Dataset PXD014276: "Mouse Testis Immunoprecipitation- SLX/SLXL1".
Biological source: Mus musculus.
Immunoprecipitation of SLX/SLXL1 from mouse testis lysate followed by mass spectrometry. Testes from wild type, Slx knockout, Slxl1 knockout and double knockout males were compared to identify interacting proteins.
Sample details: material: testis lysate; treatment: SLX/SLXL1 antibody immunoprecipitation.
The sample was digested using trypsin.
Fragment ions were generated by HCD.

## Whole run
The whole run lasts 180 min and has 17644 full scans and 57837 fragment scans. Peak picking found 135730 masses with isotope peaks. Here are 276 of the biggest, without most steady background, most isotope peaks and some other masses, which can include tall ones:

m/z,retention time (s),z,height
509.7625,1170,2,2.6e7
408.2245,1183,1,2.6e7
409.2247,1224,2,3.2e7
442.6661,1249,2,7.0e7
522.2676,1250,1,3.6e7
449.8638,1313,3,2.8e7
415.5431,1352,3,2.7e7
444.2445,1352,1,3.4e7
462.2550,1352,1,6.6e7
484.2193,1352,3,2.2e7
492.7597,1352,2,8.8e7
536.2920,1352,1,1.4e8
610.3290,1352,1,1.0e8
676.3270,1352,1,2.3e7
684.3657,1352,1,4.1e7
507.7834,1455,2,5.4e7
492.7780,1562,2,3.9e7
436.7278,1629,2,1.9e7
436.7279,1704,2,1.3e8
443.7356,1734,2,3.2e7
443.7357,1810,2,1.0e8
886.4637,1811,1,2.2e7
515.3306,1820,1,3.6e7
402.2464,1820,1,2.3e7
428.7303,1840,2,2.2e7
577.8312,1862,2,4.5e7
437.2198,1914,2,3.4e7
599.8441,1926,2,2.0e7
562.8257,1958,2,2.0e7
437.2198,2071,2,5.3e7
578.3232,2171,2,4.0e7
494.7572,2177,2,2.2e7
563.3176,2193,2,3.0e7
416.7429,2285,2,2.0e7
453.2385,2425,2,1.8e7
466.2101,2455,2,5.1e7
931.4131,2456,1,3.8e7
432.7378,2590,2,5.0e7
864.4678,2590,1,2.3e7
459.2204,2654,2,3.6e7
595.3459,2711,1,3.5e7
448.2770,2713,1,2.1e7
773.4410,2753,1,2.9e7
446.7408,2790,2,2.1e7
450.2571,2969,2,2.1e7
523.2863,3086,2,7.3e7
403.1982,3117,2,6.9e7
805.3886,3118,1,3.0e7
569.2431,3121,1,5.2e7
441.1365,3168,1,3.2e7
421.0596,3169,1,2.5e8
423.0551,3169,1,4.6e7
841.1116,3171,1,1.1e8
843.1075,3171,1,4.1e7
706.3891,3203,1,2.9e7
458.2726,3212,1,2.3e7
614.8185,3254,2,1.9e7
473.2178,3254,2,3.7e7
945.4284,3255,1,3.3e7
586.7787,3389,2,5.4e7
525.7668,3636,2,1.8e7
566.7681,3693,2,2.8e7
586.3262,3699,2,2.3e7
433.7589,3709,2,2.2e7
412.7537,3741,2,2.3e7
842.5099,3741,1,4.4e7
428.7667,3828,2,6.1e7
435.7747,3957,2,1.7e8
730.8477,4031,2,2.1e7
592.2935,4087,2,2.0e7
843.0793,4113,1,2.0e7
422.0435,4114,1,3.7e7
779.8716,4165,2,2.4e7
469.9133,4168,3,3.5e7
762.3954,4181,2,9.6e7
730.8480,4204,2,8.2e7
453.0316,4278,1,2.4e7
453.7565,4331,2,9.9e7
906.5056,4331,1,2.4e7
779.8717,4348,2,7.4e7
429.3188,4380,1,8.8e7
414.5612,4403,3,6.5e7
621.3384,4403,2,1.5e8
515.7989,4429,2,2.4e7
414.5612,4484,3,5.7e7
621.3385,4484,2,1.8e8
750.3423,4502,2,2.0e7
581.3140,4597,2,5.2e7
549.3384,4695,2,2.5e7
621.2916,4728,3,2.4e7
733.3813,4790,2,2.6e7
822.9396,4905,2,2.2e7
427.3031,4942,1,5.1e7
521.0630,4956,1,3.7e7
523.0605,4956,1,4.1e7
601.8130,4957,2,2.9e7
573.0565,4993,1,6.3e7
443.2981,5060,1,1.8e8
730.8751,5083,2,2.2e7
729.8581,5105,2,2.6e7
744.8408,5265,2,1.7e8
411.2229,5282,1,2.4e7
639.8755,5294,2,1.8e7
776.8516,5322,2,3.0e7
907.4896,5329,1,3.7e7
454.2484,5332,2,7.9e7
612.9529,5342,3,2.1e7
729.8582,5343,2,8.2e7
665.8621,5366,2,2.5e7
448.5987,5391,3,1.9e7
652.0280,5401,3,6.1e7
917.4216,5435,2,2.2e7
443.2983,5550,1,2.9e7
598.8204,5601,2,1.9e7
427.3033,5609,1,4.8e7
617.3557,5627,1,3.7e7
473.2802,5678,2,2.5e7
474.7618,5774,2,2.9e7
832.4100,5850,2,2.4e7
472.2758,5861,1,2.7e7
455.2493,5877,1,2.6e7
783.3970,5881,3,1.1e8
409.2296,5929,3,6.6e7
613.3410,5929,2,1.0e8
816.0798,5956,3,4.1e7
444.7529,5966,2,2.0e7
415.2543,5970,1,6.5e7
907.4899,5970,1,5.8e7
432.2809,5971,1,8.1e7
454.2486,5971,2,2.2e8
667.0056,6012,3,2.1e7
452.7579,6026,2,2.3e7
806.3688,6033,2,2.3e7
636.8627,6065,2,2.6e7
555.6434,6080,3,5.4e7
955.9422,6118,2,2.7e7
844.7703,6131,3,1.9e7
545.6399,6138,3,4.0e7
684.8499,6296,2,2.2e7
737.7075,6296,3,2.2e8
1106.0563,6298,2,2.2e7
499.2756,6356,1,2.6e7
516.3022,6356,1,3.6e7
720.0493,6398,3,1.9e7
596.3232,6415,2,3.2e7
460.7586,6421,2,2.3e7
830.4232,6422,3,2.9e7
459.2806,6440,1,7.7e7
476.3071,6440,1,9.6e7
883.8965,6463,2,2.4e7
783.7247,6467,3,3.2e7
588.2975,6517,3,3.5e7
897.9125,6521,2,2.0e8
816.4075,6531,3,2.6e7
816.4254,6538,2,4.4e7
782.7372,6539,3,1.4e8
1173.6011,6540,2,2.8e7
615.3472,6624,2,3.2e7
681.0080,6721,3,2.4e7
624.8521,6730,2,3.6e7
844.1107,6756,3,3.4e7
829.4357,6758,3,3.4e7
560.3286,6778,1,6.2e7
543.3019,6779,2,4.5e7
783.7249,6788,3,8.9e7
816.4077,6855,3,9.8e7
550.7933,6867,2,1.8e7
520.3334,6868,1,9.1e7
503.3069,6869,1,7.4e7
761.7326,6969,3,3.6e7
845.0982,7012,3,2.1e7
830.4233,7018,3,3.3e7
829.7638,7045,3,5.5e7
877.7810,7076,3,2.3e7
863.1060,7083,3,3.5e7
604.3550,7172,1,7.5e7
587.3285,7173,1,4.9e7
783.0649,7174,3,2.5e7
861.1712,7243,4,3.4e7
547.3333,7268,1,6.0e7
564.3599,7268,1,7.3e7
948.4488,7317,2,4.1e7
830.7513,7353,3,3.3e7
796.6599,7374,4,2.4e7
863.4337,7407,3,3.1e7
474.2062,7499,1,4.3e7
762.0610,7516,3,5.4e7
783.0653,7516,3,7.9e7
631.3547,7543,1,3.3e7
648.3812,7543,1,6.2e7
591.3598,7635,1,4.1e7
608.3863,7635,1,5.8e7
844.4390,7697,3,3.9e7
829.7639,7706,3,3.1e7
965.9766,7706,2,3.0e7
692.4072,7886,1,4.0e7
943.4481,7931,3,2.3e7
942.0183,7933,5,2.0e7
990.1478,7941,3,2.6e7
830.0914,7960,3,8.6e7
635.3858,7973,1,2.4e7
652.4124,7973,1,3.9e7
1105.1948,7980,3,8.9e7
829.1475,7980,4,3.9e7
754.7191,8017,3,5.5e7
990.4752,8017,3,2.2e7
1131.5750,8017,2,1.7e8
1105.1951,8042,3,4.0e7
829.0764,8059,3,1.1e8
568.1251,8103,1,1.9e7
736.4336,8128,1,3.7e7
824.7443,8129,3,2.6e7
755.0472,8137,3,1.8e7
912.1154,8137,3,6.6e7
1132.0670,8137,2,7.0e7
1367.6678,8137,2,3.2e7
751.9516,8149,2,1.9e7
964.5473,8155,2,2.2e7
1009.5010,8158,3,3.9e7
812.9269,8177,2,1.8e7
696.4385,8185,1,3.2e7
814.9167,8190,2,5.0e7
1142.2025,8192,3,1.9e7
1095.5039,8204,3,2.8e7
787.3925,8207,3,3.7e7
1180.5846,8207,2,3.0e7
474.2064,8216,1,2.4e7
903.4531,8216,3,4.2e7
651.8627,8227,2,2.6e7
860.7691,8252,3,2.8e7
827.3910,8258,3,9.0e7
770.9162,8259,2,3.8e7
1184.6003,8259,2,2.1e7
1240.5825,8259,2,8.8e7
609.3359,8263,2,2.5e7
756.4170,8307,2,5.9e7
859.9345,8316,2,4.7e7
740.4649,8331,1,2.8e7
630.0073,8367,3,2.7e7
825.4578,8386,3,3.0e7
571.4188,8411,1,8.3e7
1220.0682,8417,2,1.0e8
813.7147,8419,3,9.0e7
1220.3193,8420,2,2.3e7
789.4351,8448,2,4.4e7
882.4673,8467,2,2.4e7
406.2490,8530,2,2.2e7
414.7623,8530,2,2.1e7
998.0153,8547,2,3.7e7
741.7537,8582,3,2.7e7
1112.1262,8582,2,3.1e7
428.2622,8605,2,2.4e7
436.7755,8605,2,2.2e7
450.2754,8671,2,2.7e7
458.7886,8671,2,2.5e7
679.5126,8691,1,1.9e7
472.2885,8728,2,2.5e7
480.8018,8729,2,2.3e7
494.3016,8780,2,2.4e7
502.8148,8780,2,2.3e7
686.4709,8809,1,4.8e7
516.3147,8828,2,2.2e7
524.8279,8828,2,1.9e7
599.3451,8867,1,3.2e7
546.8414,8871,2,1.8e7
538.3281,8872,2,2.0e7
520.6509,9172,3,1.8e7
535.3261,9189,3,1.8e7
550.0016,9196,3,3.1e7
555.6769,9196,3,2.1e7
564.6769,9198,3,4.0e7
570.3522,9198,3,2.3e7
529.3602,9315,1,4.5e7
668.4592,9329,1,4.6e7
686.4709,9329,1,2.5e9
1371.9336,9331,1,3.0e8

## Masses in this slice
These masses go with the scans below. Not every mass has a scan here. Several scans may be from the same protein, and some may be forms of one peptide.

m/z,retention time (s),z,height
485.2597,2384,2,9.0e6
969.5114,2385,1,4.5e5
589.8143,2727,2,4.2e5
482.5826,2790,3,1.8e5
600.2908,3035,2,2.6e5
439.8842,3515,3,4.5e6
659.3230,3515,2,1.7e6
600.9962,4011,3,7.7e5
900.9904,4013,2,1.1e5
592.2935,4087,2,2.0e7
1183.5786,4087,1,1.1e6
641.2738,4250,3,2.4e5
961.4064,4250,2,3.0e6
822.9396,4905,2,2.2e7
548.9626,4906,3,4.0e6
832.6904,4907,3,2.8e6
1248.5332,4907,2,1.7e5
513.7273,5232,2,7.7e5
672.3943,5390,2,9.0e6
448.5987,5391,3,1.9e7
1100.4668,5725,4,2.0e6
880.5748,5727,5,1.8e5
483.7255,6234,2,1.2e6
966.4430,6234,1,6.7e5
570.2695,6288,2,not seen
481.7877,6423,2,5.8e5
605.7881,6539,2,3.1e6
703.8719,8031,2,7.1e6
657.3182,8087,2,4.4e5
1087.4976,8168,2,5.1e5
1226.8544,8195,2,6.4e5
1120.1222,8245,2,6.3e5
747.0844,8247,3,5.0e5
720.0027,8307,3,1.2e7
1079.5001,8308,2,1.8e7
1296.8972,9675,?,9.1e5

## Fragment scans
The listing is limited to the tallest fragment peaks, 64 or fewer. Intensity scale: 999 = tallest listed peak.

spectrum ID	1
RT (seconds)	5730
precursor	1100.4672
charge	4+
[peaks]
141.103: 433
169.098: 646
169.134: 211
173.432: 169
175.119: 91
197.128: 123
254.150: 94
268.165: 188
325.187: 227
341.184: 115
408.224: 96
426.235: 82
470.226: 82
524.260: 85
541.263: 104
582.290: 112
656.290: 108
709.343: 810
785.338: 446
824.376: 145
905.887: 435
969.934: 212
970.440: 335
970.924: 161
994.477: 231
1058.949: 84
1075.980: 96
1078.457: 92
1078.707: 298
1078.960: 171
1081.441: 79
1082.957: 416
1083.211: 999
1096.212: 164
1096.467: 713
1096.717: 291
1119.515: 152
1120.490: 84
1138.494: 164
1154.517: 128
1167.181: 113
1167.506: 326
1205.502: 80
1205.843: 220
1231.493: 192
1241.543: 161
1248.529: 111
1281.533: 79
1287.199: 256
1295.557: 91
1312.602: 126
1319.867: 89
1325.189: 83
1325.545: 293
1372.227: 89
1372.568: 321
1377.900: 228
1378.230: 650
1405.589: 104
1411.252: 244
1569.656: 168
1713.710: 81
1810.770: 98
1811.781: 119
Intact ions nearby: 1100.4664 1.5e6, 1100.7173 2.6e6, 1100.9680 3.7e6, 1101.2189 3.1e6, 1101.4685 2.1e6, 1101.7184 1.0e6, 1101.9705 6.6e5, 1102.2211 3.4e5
Peptide: APVGTDDEDSGSATWEEREESPDKPGSPC(cam)ASC(cam)GLDGQWYR
How sure: 0.98
Protein: Tudor domain-containing protein 6 (Tdrd6, P61407)
Ion assignments: 141.103 a2; 169.098 b2; 169.134 internal PV-CO; 175.119 y1; 197.128 internal PV; 254.150 internal PVG; 268.165 b3; 325.187 b4; 341.184 internal PDK; 408.224 b5-H2O; 426.235 b5; 470.226 internal PVGTD; 524.260 y3; 541.263 b6; 582.290 internal PDKPGS; 656.290 b7; 709.343 y5; 785.338 b8; 824.376 y6; 905.887 y16++; 969.934 y17++; 970.440 y17++ isotope; 994.477 y8; 1075.980 y19++; 1081.441 b20++; 1096.212 p-NH3++++; 1096.467 p-NH3++++ isotope; 1096.717 p-NH3++++ 2nd isotope; 1154.517 y9; 1167.181 y31+++; 1167.506 y31+++ isotope; 1205.502 y32+++; 1205.843 y32+++ isotope; 1241.543 y10; 1248.529 y22++; 1295.557 y11-NH3; 1377.900 y37+++; 1378.230 y37+++ isotope; 1569.656 y13; 1713.710 y15; 1810.770 y16; 1811.781 y16 isotope

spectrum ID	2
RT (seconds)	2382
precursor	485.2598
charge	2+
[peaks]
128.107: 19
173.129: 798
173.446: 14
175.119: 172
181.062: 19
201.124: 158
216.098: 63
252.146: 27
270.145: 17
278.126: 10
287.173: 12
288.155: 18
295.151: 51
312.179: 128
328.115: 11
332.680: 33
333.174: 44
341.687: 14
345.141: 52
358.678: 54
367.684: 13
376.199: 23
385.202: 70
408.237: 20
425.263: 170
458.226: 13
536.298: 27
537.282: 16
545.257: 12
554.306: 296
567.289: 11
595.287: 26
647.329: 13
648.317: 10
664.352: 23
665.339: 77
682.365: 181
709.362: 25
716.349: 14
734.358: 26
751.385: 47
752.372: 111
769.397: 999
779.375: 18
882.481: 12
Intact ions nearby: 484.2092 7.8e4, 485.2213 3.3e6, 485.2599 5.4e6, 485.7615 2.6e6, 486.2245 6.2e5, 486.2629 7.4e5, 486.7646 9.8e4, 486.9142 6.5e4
Peptide: SLSQEIHR
How sure: 0.99
Protein: Tudor domain-containing protein 6 (Tdrd6, P61407)
Ion assignments: 173.129 a2; 175.119 y1; 201.124 b2; 216.098 internal SQ; 270.145 b3-H2O; 288.155 b3; 295.151 y2-NH3; 312.179 y2; 332.680 y5-H2O++; 333.174 y5-NH3++; 341.687 y5++; 345.141 internal SQE; 376.199 y6-H2O++; 385.202 y6++; 408.237 y3-NH3; 425.263 y3; 458.226 internal LSQE; 536.298 y4-H2O; 537.282 y4-NH3; 545.257 b5; 554.306 y4; 664.352 y5-H2O; 665.339 y5-NH3; 682.365 y5; 751.385 y6-H2O; 752.372 y6-NH3; 769.397 y6; 882.481 y7

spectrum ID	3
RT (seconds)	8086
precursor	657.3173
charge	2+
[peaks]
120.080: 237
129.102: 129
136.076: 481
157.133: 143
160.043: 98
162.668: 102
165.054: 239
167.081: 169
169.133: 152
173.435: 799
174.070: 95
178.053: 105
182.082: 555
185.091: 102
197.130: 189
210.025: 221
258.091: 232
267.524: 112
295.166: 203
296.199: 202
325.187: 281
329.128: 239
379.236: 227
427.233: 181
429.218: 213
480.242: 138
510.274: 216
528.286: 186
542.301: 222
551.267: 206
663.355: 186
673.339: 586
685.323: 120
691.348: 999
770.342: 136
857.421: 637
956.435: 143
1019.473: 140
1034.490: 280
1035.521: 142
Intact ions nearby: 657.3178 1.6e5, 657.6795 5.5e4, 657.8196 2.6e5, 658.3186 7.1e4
Peptide: MPVVTYPC(cam)ALY
How sure: 0.99
Protein: Tudor domain-containing protein 6 (Tdrd6, P61407)
Ion assignments: 136.076 Imm-Y; 182.082 y1; 295.166 y2; 296.199 internal PVV; 329.128 internal PC(cam)A; 427.233 b4; 510.274 b5-H2O; 528.286 b5; 663.355 a6; 673.339 b6-H2O; 691.348 b6; 1019.473 b9

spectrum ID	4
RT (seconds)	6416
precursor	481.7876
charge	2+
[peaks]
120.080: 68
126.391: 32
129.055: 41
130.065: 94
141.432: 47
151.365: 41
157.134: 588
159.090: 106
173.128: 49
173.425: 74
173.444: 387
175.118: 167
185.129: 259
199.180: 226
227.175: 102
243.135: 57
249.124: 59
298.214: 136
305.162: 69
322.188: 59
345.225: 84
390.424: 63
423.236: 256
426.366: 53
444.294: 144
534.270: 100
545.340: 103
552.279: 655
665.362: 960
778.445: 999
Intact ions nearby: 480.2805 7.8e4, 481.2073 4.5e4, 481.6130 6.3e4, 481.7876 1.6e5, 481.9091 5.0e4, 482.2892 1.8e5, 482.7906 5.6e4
Peptide: ALLLETFR
How sure: 0.99
Protein: Tudor domain-containing protein 6 (Tdrd6, P61407)
Ion assignments: 120.080 Imm-F; 157.134 a2; 175.118 y1; 185.129 b2; 199.180 internal LL-CO; 227.175 internal LL; 243.135 internal LE; 249.124 internal TF; 298.214 b3; 305.162 y2-NH3; 322.188 y2; 423.236 y3; 534.270 y4-H2O; 552.279 y4; 665.362 y5; 778.445 y6

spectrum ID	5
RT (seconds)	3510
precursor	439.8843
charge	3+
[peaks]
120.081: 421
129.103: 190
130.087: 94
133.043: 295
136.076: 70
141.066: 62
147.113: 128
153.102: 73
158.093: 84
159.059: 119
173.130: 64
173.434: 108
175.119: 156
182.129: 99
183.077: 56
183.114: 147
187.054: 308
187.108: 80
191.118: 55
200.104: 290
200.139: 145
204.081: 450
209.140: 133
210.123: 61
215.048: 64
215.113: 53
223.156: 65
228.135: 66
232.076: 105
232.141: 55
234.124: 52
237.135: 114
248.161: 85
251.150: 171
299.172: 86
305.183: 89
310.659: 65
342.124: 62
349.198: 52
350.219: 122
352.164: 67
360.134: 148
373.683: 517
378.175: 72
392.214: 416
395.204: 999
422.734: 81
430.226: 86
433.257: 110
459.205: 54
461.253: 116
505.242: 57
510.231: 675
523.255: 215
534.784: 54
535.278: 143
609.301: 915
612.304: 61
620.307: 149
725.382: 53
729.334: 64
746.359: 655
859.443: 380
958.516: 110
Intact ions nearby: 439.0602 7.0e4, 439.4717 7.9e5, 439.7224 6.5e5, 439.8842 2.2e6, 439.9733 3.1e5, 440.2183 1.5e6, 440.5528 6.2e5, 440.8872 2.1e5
Peptide: C(cam)AQVLHVDYGR
How sure: 0.99
Protein: Tudor domain-containing protein 6 (Tdrd6, P61407)
Ion assignments: 133.043 a1; 136.076 Imm-Y; 158.093 y1-NH3; 175.119 y1; 200.104 internal AQ; 200.139 internal QV-CO; 204.081 a2; 209.140 internal HV-CO; 215.113 y2-NH3; 223.156 internal LH-CO; 228.135 internal QV; 232.076 b2; 232.141 y2; 237.135 internal HV; 251.150 internal LH; 299.172 internal AQV; 342.124 b3-H2O; 350.219 internal VLH; 352.164 internal HVD; 360.134 b3; 373.683 y6++; 378.175 y3-NH3; 395.204 y3; 430.226 y7++; 459.205 b4; 510.231 y4; 534.784 y9-H2O++; 535.278 y9-NH3++; 609.301 y5; 729.334 y6-NH3; 746.359 y6; 859.443 y7; 958.516 y8
Likely co-fragmented peptide: EKKEDIFASSPMSGTK, charge 4, m/z 439.47; its peaks: 147.113 y1; 248.161 y2; 305.183 y3; 392.214 y4; 523.255 y5; 620.307 y6

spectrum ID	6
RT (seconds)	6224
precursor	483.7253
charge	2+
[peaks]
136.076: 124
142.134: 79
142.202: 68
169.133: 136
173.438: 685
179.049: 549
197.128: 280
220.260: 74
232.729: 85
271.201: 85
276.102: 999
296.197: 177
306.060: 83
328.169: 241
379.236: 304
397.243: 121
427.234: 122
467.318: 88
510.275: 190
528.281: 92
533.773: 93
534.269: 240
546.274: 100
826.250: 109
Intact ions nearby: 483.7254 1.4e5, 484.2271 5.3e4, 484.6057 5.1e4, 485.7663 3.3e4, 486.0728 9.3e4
Peptide: MPVVTYPC(cam)
How sure: 0.98
Protein: Tudor domain-containing protein 6 (Tdrd6, P61407)
Ion assignments: 136.076 Imm-Y; 169.133 internal PV-CO; 179.049 y1; 197.128 internal PV; 276.102 y2; 296.197 internal PVV; 328.169 b3; 397.243 internal PVVT; 427.234 b4; 510.275 b5-H2O; 528.281 b5

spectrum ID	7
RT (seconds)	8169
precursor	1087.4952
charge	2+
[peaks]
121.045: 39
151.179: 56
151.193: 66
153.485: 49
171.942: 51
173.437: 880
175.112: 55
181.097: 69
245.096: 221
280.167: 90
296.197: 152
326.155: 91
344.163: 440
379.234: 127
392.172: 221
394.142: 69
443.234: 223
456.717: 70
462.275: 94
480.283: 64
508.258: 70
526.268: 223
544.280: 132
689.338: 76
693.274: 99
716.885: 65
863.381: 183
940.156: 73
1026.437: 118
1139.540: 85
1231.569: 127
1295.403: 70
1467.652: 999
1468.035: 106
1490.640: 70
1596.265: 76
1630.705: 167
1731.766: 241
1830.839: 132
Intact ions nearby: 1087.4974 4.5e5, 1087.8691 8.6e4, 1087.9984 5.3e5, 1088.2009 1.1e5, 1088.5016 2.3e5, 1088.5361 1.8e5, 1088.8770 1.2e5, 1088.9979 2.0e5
Peptide: M(ox)PVVTYPC(cam)ALYGLWDC(cam)GR
How sure: 0.99
Protein: Tudor domain-containing protein 6 (Tdrd6, P61407)
Ion assignments: 181.097 b2-CH4SO; 245.096 b2; 280.167 b3-CH4SO; 296.197 internal PVV; 326.155 b3-H2O; 344.163 b3; 379.234 b4-CH4SO; 392.172 y3; 443.234 b4; 480.283 b5-CH4SO; 526.268 b5-H2O; 544.280 b5; 689.338 b6-H2O; 693.274 y5; 863.381 y7; 1026.437 y8; 1139.540 y9; 1467.652 y12; 1630.705 y13; 1731.766 y14; 1830.839 y15

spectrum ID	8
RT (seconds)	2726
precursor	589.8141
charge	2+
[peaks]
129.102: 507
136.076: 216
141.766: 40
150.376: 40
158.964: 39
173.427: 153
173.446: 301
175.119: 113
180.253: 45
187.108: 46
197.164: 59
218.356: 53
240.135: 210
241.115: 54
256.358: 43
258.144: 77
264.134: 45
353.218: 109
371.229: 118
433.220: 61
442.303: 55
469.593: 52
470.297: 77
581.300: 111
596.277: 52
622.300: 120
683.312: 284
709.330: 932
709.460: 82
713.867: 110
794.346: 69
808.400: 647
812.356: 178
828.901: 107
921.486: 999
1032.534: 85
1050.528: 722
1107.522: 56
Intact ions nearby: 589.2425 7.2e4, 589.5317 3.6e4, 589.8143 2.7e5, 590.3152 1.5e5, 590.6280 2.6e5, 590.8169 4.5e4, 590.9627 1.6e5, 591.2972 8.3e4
Peptide: KELVSC(cam)SSLR
How sure: 0.99
Protein: Tudor domain-containing protein 6 (Tdrd6, P61407)
Ion assignments: 175.119 y1; 187.108 internal VS; 240.135 b2-H2O; 241.115 b2-NH3; 258.144 b2; 353.218 b3-H2O; 371.229 b3; 442.303 a4; 470.297 b4; 581.300 p-NH3++; 622.300 y5; 709.330 y6; 808.400 y7; 921.486 y8; 1050.528 y9

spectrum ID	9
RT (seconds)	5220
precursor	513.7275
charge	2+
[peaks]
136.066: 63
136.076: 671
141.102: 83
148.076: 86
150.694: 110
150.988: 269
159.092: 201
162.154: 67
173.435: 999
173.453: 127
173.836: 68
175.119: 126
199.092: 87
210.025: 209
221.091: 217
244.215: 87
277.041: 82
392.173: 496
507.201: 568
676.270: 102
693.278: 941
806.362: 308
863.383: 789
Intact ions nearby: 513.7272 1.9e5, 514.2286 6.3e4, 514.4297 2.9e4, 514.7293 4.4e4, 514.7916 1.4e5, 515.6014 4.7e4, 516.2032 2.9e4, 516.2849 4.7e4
Against scan 7, this peptide measures about 1147.54 Da lighter. Recurring here: scan 7's y3, y5 and y7.
Peptide: YGLWDC(cam)GR
How sure: 0.99
Protein: Tudor domain-containing protein 6 (Tdrd6, P61407)
Ion assignments: 136.076 Imm-Y; 159.092 Imm-W; 175.119 y1; 221.091 b2; 392.173 y3; 507.201 y4; 693.278 y5; 806.362 y6; 863.383 y7

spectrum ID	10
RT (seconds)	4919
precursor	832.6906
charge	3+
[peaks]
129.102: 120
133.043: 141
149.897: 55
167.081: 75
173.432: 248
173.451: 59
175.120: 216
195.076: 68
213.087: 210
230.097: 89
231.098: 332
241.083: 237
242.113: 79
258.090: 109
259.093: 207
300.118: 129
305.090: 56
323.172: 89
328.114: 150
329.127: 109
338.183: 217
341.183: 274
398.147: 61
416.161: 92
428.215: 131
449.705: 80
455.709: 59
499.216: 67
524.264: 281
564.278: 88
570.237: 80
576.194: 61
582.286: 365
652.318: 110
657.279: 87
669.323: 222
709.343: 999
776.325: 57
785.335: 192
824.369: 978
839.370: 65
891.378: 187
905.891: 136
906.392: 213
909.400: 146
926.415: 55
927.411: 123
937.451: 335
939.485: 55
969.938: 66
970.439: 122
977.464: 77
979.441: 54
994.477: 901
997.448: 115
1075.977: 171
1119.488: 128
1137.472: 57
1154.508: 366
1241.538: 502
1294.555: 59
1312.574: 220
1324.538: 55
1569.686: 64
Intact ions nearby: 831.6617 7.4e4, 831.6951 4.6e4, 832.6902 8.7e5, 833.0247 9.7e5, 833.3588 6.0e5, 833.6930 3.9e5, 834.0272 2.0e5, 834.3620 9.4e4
Relative to scan 1, this peptide measures about 1902.79 Da lighter. The peaks in common include scan 1's y5, y6, y8, y9, y10, y16++, y17++ and y19++.
Peptide: EESPDKPGSPC(cam)ASC(cam)GLDGQWYR
How sure: 0.99
Protein: Tudor domain-containing protein 6 (Tdrd6, P61407)
Ion assignments: 133.043 Imm-C(cam); 175.120 y1; 213.087 internal PD; 230.097 internal PC(cam)-CO; 231.098 a2; 241.083 b2-H2O; 242.113 internal PGS; 258.090 internal PC(cam); 259.093 b2; 300.118 internal SPD; 305.090 internal SC(cam)G; 328.114 b3-H2O; 329.127 internal PC(cam)A; 338.183 y2; 341.183 internal PDK; 416.161 internal SPC(cam)A; 428.215 internal SPDK; 524.264 y3; 570.237 internal PGSPC(cam)A; 576.194 internal PC(cam)ASC(cam); 582.286 internal PDKPGS; 652.318 y4; 709.343 y5; 776.325 y13-H2O++; 785.335 y13++; 824.369 y6; 905.891 y16++; 906.392 y16++ isotope; 909.400 b9-H2O; 927.411 b9; 937.451 y7; 969.938 y17++; 970.439 y17++ isotope; 977.464 y8-NH3; 994.477 y8; 1075.977 y19++; 1119.488 y20++; 1137.472 y9-NH3; 1154.508 y9; 1241.538 y10; 1294.555 y11-H2O; 1312.574 y11; 1324.538 b13-H2O

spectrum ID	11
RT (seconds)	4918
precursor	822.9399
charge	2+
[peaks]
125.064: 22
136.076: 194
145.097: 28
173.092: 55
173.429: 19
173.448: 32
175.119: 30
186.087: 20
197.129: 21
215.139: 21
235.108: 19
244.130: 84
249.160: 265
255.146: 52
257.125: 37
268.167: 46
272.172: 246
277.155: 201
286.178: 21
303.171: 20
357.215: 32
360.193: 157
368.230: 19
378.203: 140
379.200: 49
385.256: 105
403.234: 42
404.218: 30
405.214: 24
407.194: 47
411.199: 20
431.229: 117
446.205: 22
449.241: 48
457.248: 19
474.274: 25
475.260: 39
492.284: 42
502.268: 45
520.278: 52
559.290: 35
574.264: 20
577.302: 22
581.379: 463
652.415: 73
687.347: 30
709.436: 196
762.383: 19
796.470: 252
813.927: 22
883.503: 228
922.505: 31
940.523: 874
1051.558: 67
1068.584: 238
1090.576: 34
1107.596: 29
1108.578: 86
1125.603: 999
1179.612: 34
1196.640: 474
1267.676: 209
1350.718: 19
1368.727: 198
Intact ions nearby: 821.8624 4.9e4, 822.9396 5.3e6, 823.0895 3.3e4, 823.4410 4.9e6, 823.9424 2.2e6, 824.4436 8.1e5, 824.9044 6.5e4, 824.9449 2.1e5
Peptide: YLTAAGQGSSGAPVLPR
How sure: 0.99
Protein: Tudor domain-containing protein 6 (Tdrd6, P61407)
Ion assignments: 136.076 Imm-Y; 145.097 internal TA-CO; 173.092 internal TA; 175.119 y1; 186.087 internal GQ; 197.129 internal PV; 215.139 internal LT; 244.130 internal TAA; 249.160 a2; 255.146 y2-NH3; 257.125 internal AGQ; 268.167 internal APV; 272.172 y2; 277.155 b2; 286.178 internal LTA; 357.215 internal LTAA; 360.193 b3-H2O; 368.230 y3-NH3; 378.203 b3; 385.256 y3; 431.229 b4-H2O; 449.241 b4; 492.284 a5; 502.268 b5-H2O; 520.278 b5; 559.290 b6-H2O; 577.302 b6; 581.379 y5; 652.415 y6; 687.347 b7-H2O; 709.436 y7; 762.383 b8; 796.470 y8; 883.503 y9; 922.505 y10-H2O; 940.523 y10; 1051.558 y11-NH3; 1068.584 y11; 1107.596 y12-H2O; 1108.578 y12-NH3; 1125.603 y12; 1179.612 y13-NH3; 1196.640 y13; 1267.676 y14; 1350.718 y15-H2O; 1368.727 y15

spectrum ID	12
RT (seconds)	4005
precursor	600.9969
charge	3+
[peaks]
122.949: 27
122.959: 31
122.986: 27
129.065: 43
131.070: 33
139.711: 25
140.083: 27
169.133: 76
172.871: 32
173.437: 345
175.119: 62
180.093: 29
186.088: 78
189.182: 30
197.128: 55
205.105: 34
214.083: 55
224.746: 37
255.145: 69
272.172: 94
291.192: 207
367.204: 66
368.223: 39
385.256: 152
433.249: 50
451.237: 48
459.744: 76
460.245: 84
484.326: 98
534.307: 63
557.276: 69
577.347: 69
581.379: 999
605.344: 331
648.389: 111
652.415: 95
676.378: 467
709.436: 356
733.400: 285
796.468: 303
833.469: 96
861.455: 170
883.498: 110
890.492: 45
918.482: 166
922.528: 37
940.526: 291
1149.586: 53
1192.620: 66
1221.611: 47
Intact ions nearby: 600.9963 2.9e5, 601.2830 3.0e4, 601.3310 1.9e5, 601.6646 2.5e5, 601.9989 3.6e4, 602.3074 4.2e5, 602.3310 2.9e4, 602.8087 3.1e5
Compared with scan 11, the neutral mass is about 156.10 Da heavier. Shared peaks include that scan's y2, y3, y5, y6, y7, y8, y9 and y10. Shifted by that mass: that scan's b3 to 534.307 (b4 here), b4 to 605.344 (b5 here), b5 to 676.378 (b6 here), b6 to 733.400 (b7 here), b8 to 918.482 (b9 here).
Peptide: RYLTAAGQGSSGAPVLPR
How sure: 0.99
Protein: Tudor domain-containing protein 6 (Tdrd6, P61407)
Ion assignments: 129.065 internal AG; 169.133 internal PV-CO; 175.119 y1; 186.088 internal GQ; 197.128 internal PV; 255.145 y2-NH3; 272.172 y2; 291.192 y5++; 367.204 b7++; 385.256 y3; 459.744 b9++; 460.245 b9++ isotope; 484.326 y4; 534.307 b4; 577.347 a5; 581.379 y5; 605.344 b5; 652.415 y6; 676.378 b6; 709.436 y7; 733.400 b7; 796.468 y8; 833.469 a8; 861.455 b8; 883.498 y9; 918.482 b9; 940.526 y10

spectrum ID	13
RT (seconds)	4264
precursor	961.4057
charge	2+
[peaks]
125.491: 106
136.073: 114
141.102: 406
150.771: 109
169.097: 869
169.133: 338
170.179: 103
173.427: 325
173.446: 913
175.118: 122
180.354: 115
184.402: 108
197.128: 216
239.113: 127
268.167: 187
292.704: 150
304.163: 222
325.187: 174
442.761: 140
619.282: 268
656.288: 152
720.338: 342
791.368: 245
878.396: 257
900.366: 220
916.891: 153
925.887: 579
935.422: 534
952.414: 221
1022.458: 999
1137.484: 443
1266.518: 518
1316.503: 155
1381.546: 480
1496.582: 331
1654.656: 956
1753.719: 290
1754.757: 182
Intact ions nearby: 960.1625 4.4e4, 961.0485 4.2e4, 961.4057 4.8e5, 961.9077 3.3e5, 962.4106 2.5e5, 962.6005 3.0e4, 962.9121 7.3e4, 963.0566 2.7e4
Against scan 1, the neutral mass is about 2477.04 Da lighter. The peaks in common include scan 1's b2, b3, b4, b7 and y1.
Peptide: APVGTDDEDSGSATWEER
How sure: 0.99
Protein: Tudor domain-containing protein 6 (Tdrd6, P61407)
Ion assignments: 141.102 a2; 169.097 b2; 169.133 internal PV-CO; 175.118 y1; 197.128 internal PV; 268.167 b3; 304.163 y2; 325.187 b4; 619.282 y4; 656.288 b7; 720.338 y5; 791.368 y6; 878.396 y7; 900.366 b9; 916.891 y17-H2O++; 925.887 y17++; 935.422 y8; 952.414 p-H2O++; 1022.458 y9; 1137.484 y10; 1266.518 y11; 1381.546 y12; 1496.582 y13; 1654.656 y15; 1753.719 y16

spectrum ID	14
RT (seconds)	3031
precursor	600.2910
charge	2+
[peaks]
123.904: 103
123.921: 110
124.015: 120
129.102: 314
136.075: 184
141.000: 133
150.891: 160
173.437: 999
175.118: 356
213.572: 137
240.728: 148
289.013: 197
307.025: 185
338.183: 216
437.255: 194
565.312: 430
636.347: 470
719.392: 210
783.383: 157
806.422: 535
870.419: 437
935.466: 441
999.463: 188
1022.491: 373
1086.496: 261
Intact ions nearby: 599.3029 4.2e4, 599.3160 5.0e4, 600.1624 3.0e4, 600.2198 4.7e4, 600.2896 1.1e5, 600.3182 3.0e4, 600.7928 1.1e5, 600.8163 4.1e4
Peptide: LSESM(ox)AQVYR
How sure: 0.99
Protein: Tudor domain-containing protein 6 (Tdrd6, P61407)
Ion assignments: 136.075 Imm-Y; 175.118 y1; 338.183 y2; 437.255 y3; 565.312 y4; 636.347 y5; 719.392 y6-CH4SO; 783.383 y6; 806.422 y7-CH4SO; 870.419 y7; 935.466 y8-CH4SO; 999.463 y8; 1022.491 y9-CH4SO; 1086.496 y9

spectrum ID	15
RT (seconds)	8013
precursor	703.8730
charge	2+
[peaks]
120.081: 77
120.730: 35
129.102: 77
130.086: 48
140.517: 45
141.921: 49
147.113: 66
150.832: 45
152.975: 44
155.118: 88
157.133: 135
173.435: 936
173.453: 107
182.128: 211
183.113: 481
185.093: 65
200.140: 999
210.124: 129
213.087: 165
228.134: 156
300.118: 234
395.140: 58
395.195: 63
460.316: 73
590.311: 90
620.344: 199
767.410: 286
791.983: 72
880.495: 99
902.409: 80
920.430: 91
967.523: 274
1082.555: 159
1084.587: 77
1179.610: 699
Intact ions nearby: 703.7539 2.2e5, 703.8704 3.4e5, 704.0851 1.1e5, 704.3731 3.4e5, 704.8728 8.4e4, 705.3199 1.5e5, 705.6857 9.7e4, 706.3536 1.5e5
Peptide: QVPDSLFC(cam)SLLK
How sure: 0.99
Protein: Tudor domain-containing protein 6 (Tdrd6, P61407)
Ion assignments: 120.081 Imm-F; 129.102 y1-H2O; 130.086 y1-NH3; 147.113 y1; 185.093 internal PD-CO; 200.140 a2; 210.124 b2-H2O; 213.087 internal PD; 228.134 b2; 300.118 internal PDS; 395.140 internal FC(cam)S; 460.316 y4; 590.311 y10++; 620.344 y5; 767.410 y6; 880.495 y7; 967.523 y8; 1082.555 y9; 1179.610 y10

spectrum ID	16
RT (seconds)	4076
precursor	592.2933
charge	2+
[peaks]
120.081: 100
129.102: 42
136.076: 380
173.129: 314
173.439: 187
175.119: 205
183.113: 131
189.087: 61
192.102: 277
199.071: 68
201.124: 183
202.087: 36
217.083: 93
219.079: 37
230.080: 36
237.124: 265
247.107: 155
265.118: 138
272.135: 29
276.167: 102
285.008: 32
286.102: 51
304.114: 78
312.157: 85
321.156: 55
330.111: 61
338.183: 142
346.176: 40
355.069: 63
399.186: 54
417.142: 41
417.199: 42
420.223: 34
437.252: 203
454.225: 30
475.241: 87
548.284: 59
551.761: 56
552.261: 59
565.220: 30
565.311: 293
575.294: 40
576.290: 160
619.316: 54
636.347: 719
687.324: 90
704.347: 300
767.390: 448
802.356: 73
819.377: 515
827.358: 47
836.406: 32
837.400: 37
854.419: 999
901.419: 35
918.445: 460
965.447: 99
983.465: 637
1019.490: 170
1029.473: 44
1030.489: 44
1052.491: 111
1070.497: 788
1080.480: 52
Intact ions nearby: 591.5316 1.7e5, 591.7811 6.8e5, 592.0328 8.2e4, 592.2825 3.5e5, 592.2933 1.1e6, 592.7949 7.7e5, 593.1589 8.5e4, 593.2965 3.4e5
Relative to scan 14, the neutral mass is about 16.00 Da lighter. The peaks in common include that scan's y1, y2, y3, y4 and y5. Moved by the same mass: scan 14's y6 to 767.390, y7 to 854.419, y8 to 983.465, y9 to 1070.497.
Peptide: LSESMAQVYR
How sure: 0.99
Protein: Tudor domain-containing protein 6 (Tdrd6, P61407)
Ion assignments: 136.076 Imm-Y; 173.129 a2; 175.119 y1; 183.113 b2-H2O; 189.087 internal SE-CO; 199.071 internal SE-H2O; 201.124 b2; 217.083 internal SE; 219.079 internal SM; 286.102 internal SES-H2O; 304.114 internal SES; 312.157 b3-H2O; 321.156 y2-NH3; 338.183 y2; 399.186 b4-H2O; 417.199 b4; 420.223 y3-NH3; 437.252 y3; 548.284 y4-NH3; 565.311 y4; 619.316 y5-NH3; 636.347 y5; 767.390 y6; 836.406 y7-H2O; 837.400 y7-NH3; 854.419 y7; 965.447 y8-H2O; 983.465 y8; 1052.491 y9-H2O; 1070.497 y9
Likely co-fragmented peptide: YTVDQTWNR, charge 2, m/z 591.78; its peaks: 265.118 b2; 475.241 y3; 576.290 y4; 704.347 y5; 819.377 y6; 918.445 y7; 1019.490 y8

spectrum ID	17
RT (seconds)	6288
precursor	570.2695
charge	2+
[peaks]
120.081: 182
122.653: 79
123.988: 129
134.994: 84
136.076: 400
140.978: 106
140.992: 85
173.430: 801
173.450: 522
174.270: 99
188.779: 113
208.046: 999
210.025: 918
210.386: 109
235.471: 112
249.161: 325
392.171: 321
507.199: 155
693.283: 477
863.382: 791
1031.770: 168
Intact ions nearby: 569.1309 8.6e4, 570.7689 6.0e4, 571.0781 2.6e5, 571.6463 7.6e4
Relative to scan 9, this peptide measures about 113.08 Da heavier. Shared peaks include that scan's y3, y4, y5 and y7.
Peptide: LYGLWDC(cam)GR
How sure: 0.99
Protein: Tudor domain-containing protein 6 (Tdrd6, P61407)
Ion assignments: 136.076 Imm-Y; 249.161 a2; 392.171 y3; 507.199 y4; 693.283 y5; 863.382 y7

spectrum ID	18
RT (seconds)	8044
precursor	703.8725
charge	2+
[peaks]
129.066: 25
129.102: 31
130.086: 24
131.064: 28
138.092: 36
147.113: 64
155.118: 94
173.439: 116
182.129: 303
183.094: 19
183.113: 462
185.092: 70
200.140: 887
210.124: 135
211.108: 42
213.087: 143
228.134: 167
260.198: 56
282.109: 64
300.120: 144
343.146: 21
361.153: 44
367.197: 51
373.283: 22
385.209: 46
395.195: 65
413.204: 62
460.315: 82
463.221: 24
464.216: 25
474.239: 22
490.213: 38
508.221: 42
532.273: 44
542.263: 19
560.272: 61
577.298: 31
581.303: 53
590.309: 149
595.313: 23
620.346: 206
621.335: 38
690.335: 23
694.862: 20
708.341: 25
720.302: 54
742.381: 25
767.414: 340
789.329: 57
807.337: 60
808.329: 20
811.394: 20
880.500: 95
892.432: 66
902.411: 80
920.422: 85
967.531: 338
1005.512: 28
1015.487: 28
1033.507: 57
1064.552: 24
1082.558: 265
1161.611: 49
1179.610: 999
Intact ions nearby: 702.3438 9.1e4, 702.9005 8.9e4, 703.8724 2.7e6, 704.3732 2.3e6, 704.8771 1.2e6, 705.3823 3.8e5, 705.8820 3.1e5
The same precursor as scan 15. Shared peaks include scan 15's y4, y5, y6, y7, y8, y9, y10 and y10++.
Peptide: QVPDSLFC(cam)SLLK
How sure: 0.99
Protein: Tudor domain-containing protein 6 (Tdrd6, P61407)
Ion assignments: 129.102 y1-H2O; 130.086 y1-NH3; 147.113 y1; 185.092 internal PD-CO; 200.140 a2; 210.124 b2-H2O; 211.108 b2-NH3; 213.087 internal PD; 228.134 b2; 260.198 y2; 282.109 internal PDS-H2O; 300.120 internal PDS; 343.146 internal C(cam)SL-H2O; 361.153 internal C(cam)SL; 373.283 y3; 413.204 internal PDSL; 460.315 y4; 463.221 internal DSLF; 474.239 internal C(cam)SLL; 508.221 internal SLFC(cam); 560.272 internal PDSLF; 581.303 y10-H2O++; 590.309 y10++; 620.346 y5; 694.862 p-H2O++; 720.302 internal PDSLFC(cam); 767.414 y6; 880.500 y7; 967.531 y8; 1064.552 y9-H2O; 1082.558 y9; 1161.611 y10-H2O; 1179.610 y10

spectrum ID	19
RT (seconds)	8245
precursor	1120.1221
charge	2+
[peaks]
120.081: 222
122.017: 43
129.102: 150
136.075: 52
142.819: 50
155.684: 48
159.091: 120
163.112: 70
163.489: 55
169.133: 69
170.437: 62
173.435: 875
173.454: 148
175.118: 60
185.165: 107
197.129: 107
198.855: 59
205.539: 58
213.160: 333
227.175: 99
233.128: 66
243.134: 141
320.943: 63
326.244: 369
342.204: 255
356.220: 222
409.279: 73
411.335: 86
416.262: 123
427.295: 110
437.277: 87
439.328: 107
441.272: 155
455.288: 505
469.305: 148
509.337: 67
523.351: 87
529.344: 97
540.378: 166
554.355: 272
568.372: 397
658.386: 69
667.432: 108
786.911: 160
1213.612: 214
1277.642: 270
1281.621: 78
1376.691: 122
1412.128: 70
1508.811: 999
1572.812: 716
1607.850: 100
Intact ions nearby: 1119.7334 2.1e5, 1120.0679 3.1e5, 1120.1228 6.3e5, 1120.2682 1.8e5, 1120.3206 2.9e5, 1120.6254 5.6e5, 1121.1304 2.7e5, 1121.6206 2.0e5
Peptide: LVLLEVPVVSQQM(ox)EELGLAR
How sure: 0.99
Protein: Tudor domain-containing protein 6 (Tdrd6, P61407)
Ion assignments: 175.118 y1; 185.165 a2; 213.160 b2; 326.244 b3; 342.204 internal LEV; 356.220 internal LLE; 411.335 a4; 416.262 y4; 439.328 b4; 455.288 internal VLLE; 529.344 y5; 540.378 a5; 568.372 b5; 658.386 y6; 667.432 b6; 786.911 y14++; 1213.612 y11-CH4SO; 1376.691 y12; 1508.811 y14-CH4SO; 1572.812 y14

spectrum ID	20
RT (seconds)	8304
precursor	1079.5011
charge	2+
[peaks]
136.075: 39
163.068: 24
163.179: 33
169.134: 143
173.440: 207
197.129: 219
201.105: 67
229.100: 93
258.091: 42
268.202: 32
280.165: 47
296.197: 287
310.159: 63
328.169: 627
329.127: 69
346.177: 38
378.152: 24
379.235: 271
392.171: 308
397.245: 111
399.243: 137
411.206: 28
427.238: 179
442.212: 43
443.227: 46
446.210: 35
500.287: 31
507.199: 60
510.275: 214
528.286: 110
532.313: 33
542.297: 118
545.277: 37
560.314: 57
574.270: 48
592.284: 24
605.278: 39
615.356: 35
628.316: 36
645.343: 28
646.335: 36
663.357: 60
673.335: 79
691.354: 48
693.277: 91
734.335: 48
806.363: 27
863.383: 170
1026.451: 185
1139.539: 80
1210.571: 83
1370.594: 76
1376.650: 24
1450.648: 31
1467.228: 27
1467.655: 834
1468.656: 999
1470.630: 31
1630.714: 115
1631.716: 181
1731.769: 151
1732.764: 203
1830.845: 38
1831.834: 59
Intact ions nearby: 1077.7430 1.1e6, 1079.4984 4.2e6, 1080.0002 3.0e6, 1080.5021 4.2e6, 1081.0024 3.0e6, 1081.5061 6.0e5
Relative to scan 7, this peptide measures about 15.99 Da lighter. Recurring here: that scan's y5, y7, y8, y9, y12, y13, y14 and y15. Shifted by that mass: scan 7's b2 to 229.100, b3 to 328.169, b4 to 427.238, b5 to 528.286.
Peptide: MPVVTYPC(cam)ALYGLWDC(cam)GR
How sure: 0.99
Protein: Tudor domain-containing protein 6 (Tdrd6, P61407)
Ion assignments: 136.075 Imm-Y; 169.134 internal PV-CO; 197.129 internal PV; 201.105 a2; 229.100 b2; 258.091 internal PC(cam); 296.197 internal PVV; 310.159 b3-H2O; 328.169 b3; 329.127 internal PC(cam)A; 392.171 y3; 397.245 internal PVVT; 399.243 a4; 427.238 b4; 442.212 internal PC(cam)AL; 500.287 a5; 507.199 y4; 510.275 b5-H2O; 528.286 b5; 605.278 internal PC(cam)ALY; 663.357 a6; 673.335 b6-H2O; 691.354 b6; 693.277 y5; 734.335 y12++; 806.363 y6; 863.383 y7; 1026.451 y8; 1139.539 y9; 1210.571 y10; 1370.594 y11; 1467.655 y12; 1468.656 y12 isotope; 1630.714 y13; 1631.716 y13 isotope; 1731.769 y14; 1732.764 y14 isotope; 1830.845 y15; 1831.834 y15 isotope

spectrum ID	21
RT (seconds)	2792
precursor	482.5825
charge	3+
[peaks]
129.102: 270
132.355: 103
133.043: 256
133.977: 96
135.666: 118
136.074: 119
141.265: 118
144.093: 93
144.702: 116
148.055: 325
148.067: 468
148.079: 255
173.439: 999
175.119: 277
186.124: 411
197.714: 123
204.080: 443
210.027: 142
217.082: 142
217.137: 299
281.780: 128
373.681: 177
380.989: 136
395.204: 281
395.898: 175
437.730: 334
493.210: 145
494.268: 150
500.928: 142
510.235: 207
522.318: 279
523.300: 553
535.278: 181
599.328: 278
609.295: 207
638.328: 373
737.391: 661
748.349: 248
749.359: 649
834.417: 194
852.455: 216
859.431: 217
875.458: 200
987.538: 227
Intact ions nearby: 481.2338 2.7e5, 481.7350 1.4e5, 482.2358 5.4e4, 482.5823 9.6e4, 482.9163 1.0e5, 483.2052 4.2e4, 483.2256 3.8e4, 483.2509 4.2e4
Against scan 5, this peptide measures about 128.09 Da heavier. Moved by the same mass, divided by the ion's charge: scan 5's y3 to 523.300 (y4 here), y4 to 638.328 (y5 here), y5 to 737.391 (y6 here), y6++ to 437.730 (y7++ here), y7 to 987.538 (y8 here).
Peptide: C(cam)AQVLHVDYGRK
How sure: 0.90
Protein: Tudor domain-containing protein 6 (Tdrd6, P61407)
Ion assignments: 129.102 y1-H2O; 133.043 a1; 136.074 Imm-Y; 204.080 a2; 437.730 y7++; 494.268 y8++; 523.300 y4; 599.328 y10-NH3++; 638.328 y5; 737.391 y6; 987.538 y8

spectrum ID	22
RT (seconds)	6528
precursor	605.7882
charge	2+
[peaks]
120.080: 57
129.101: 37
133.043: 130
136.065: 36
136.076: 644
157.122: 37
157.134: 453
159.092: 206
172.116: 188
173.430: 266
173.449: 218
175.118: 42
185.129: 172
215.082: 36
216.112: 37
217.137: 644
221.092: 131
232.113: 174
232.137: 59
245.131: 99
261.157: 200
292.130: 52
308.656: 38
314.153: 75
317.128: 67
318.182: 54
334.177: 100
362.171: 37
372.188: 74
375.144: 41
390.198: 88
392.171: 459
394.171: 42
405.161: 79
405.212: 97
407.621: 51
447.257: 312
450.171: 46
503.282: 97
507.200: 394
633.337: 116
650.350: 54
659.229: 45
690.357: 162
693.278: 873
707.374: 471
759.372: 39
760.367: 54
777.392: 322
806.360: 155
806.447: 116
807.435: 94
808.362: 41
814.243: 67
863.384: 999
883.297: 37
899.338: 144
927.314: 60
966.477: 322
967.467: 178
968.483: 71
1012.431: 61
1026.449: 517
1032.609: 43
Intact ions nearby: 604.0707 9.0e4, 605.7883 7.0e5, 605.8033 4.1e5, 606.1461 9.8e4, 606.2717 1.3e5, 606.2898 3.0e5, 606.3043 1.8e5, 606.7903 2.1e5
Relative to scan 17, this peptide measures about 71.04 Da heavier. Shared peaks include scan 17's y3, y4, y5 and y7.
Peptide: ALYGLWDC(cam)GR
How sure: 0.99
Protein: Tudor domain-containing protein 6 (Tdrd6, P61407)
Ion assignments: 133.043 Imm-C(cam); 136.076 Imm-Y; 157.134 a2; 159.092 Imm-W; 175.118 y1; 185.129 b2; 221.092 internal YG; 232.137 y2; 334.177 internal LYG; 375.144 y3-NH3; 392.171 y3; 405.212 b4; 507.200 y4; 693.278 y5; 806.360 y6; 863.384 y7; 1026.449 y8

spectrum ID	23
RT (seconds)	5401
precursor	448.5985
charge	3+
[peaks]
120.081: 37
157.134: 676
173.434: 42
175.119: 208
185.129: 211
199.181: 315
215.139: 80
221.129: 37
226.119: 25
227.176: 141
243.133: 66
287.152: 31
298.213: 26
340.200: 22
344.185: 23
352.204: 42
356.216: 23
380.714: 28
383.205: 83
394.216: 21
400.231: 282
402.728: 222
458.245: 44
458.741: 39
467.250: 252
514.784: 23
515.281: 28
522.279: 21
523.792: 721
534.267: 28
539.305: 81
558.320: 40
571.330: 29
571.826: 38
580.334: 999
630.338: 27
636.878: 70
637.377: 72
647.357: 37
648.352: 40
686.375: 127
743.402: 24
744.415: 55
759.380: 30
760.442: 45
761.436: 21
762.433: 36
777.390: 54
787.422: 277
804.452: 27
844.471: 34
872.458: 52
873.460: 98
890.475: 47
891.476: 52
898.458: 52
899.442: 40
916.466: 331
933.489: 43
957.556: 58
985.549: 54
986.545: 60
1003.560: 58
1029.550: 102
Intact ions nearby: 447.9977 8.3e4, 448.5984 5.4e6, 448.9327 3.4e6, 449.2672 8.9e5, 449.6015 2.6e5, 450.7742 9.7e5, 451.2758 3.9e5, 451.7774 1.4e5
Relative to scan 4, the neutral mass is about 381.21 Da heavier. Shared peaks include that scan's b2, b3 and y1. Moved by the same mass: scan 4's y3 to 804.452 (y6 here), y4 to 933.489 (y7 here).
Peptide: ALLLETFRPQR
How sure: 0.99
Protein: Tudor domain-containing protein 6 (Tdrd6, P61407)
Ion assignments: 120.081 Imm-F; 157.134 a2; 175.119 y1; 185.129 b2; 199.181 internal LL-CO; 215.139 internal LE-CO; 226.119 internal PQ; 227.176 internal LL; 243.133 internal LE; 298.213 b3; 344.185 internal LET; 352.204 y5++; 356.216 internal LLE; 383.205 y3-NH3; 394.216 y6-NH3++; 400.231 y3; 402.728 y6++; 458.245 y7-H2O++; 458.741 y7-NH3++; 467.250 y7++; 514.784 y8-H2O++; 515.281 y8-NH3++; 523.792 y8++; 534.267 internal ETFR; 539.305 y4-NH3; 571.330 y9-H2O++; 571.826 y9-NH3++; 580.334 y9++; 636.878 y10++; 637.377 y10++ isotope; 686.375 y5-NH3; 787.422 y6-NH3; 804.452 y6; 916.466 y7-NH3; 933.489 y7; 1029.550 y8-NH3

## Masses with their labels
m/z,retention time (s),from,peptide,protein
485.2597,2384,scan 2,SLSQEIHR,Tdrd6
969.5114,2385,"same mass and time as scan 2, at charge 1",SLSQEIHR,Tdrd6
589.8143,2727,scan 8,KELVSC(cam)SSLR,Tdrd6
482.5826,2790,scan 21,C(cam)AQVLHVDYGRK,Tdrd6
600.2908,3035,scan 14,LSESM(ox)AQVYR,Tdrd6
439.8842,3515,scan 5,C(cam)AQVLHVDYGR,Tdrd6
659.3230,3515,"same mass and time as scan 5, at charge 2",C(cam)AQVLHVDYGR,Tdrd6
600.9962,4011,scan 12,RYLTAAGQGSSGAPVLPR,Tdrd6
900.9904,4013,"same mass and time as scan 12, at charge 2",RYLTAAGQGSSGAPVLPR,Tdrd6
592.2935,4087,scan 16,LSESMAQVYR,Tdrd6
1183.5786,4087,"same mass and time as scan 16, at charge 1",LSESMAQVYR,Tdrd6
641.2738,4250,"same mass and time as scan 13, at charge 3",APVGTDDEDSGSATWEER,Tdrd6
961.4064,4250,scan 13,APVGTDDEDSGSATWEER,Tdrd6
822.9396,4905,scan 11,YLTAAGQGSSGAPVLPR,Tdrd6
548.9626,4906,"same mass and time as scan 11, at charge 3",YLTAAGQGSSGAPVLPR,Tdrd6
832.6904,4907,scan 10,EESPDKPGSPC(cam)ASC(cam)GLDGQWYR,Tdrd6
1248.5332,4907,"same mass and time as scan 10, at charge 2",EESPDKPGSPC(cam)ASC(cam)GLDGQWYR,Tdrd6
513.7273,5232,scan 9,YGLWDC(cam)GR,Tdrd6
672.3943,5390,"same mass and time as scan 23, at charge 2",ALLLETFRPQR,Tdrd6
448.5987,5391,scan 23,ALLLETFRPQR,Tdrd6
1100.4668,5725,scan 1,APVGTDDEDSGSATWEEREESPDKPGSPC(cam)ASC(cam)GLDGQWYR,Tdrd6
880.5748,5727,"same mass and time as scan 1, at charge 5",APVGTDDEDSGSATWEEREESPDKPGSPC(cam)ASC(cam)GLDGQWYR,Tdrd6
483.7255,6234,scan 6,MPVVTYPC(cam),Tdrd6
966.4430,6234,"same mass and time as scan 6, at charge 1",MPVVTYPC(cam),Tdrd6
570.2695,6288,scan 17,LYGLWDC(cam)GR,Tdrd6
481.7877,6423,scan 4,ALLLETFR,Tdrd6
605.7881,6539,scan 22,ALYGLWDC(cam)GR,Tdrd6
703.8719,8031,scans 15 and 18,QVPDSLFC(cam)SLLK,Tdrd6
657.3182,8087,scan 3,MPVVTYPC(cam)ALY,Tdrd6
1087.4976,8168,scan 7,M(ox)PVVTYPC(cam)ALYGLWDC(cam)GR,Tdrd6
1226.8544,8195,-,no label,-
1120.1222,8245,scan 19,LVLLEVPVVSQQM(ox)EELGLAR,Tdrd6
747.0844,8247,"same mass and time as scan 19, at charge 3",LVLLEVPVVSQQM(ox)EELGLAR,Tdrd6
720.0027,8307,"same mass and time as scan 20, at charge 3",MPVVTYPC(cam)ALYGLWDC(cam)GR,Tdrd6
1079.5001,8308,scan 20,MPVVTYPC(cam)ALYGLWDC(cam)GR,Tdrd6
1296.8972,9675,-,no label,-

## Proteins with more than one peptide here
- Scans 1, 2, 3, 4, 5, 6, 7, 8, 9, 10, 11, 12, 13, 14, 15, 16, 17, 18, 19, 20, 21, 22 and 23: 20 peptides of Tudor domain-containing protein 6 (Tdrd6, P61407). These scans cover residues 179-228, 270-359 and 368-385 of its 2134 residues.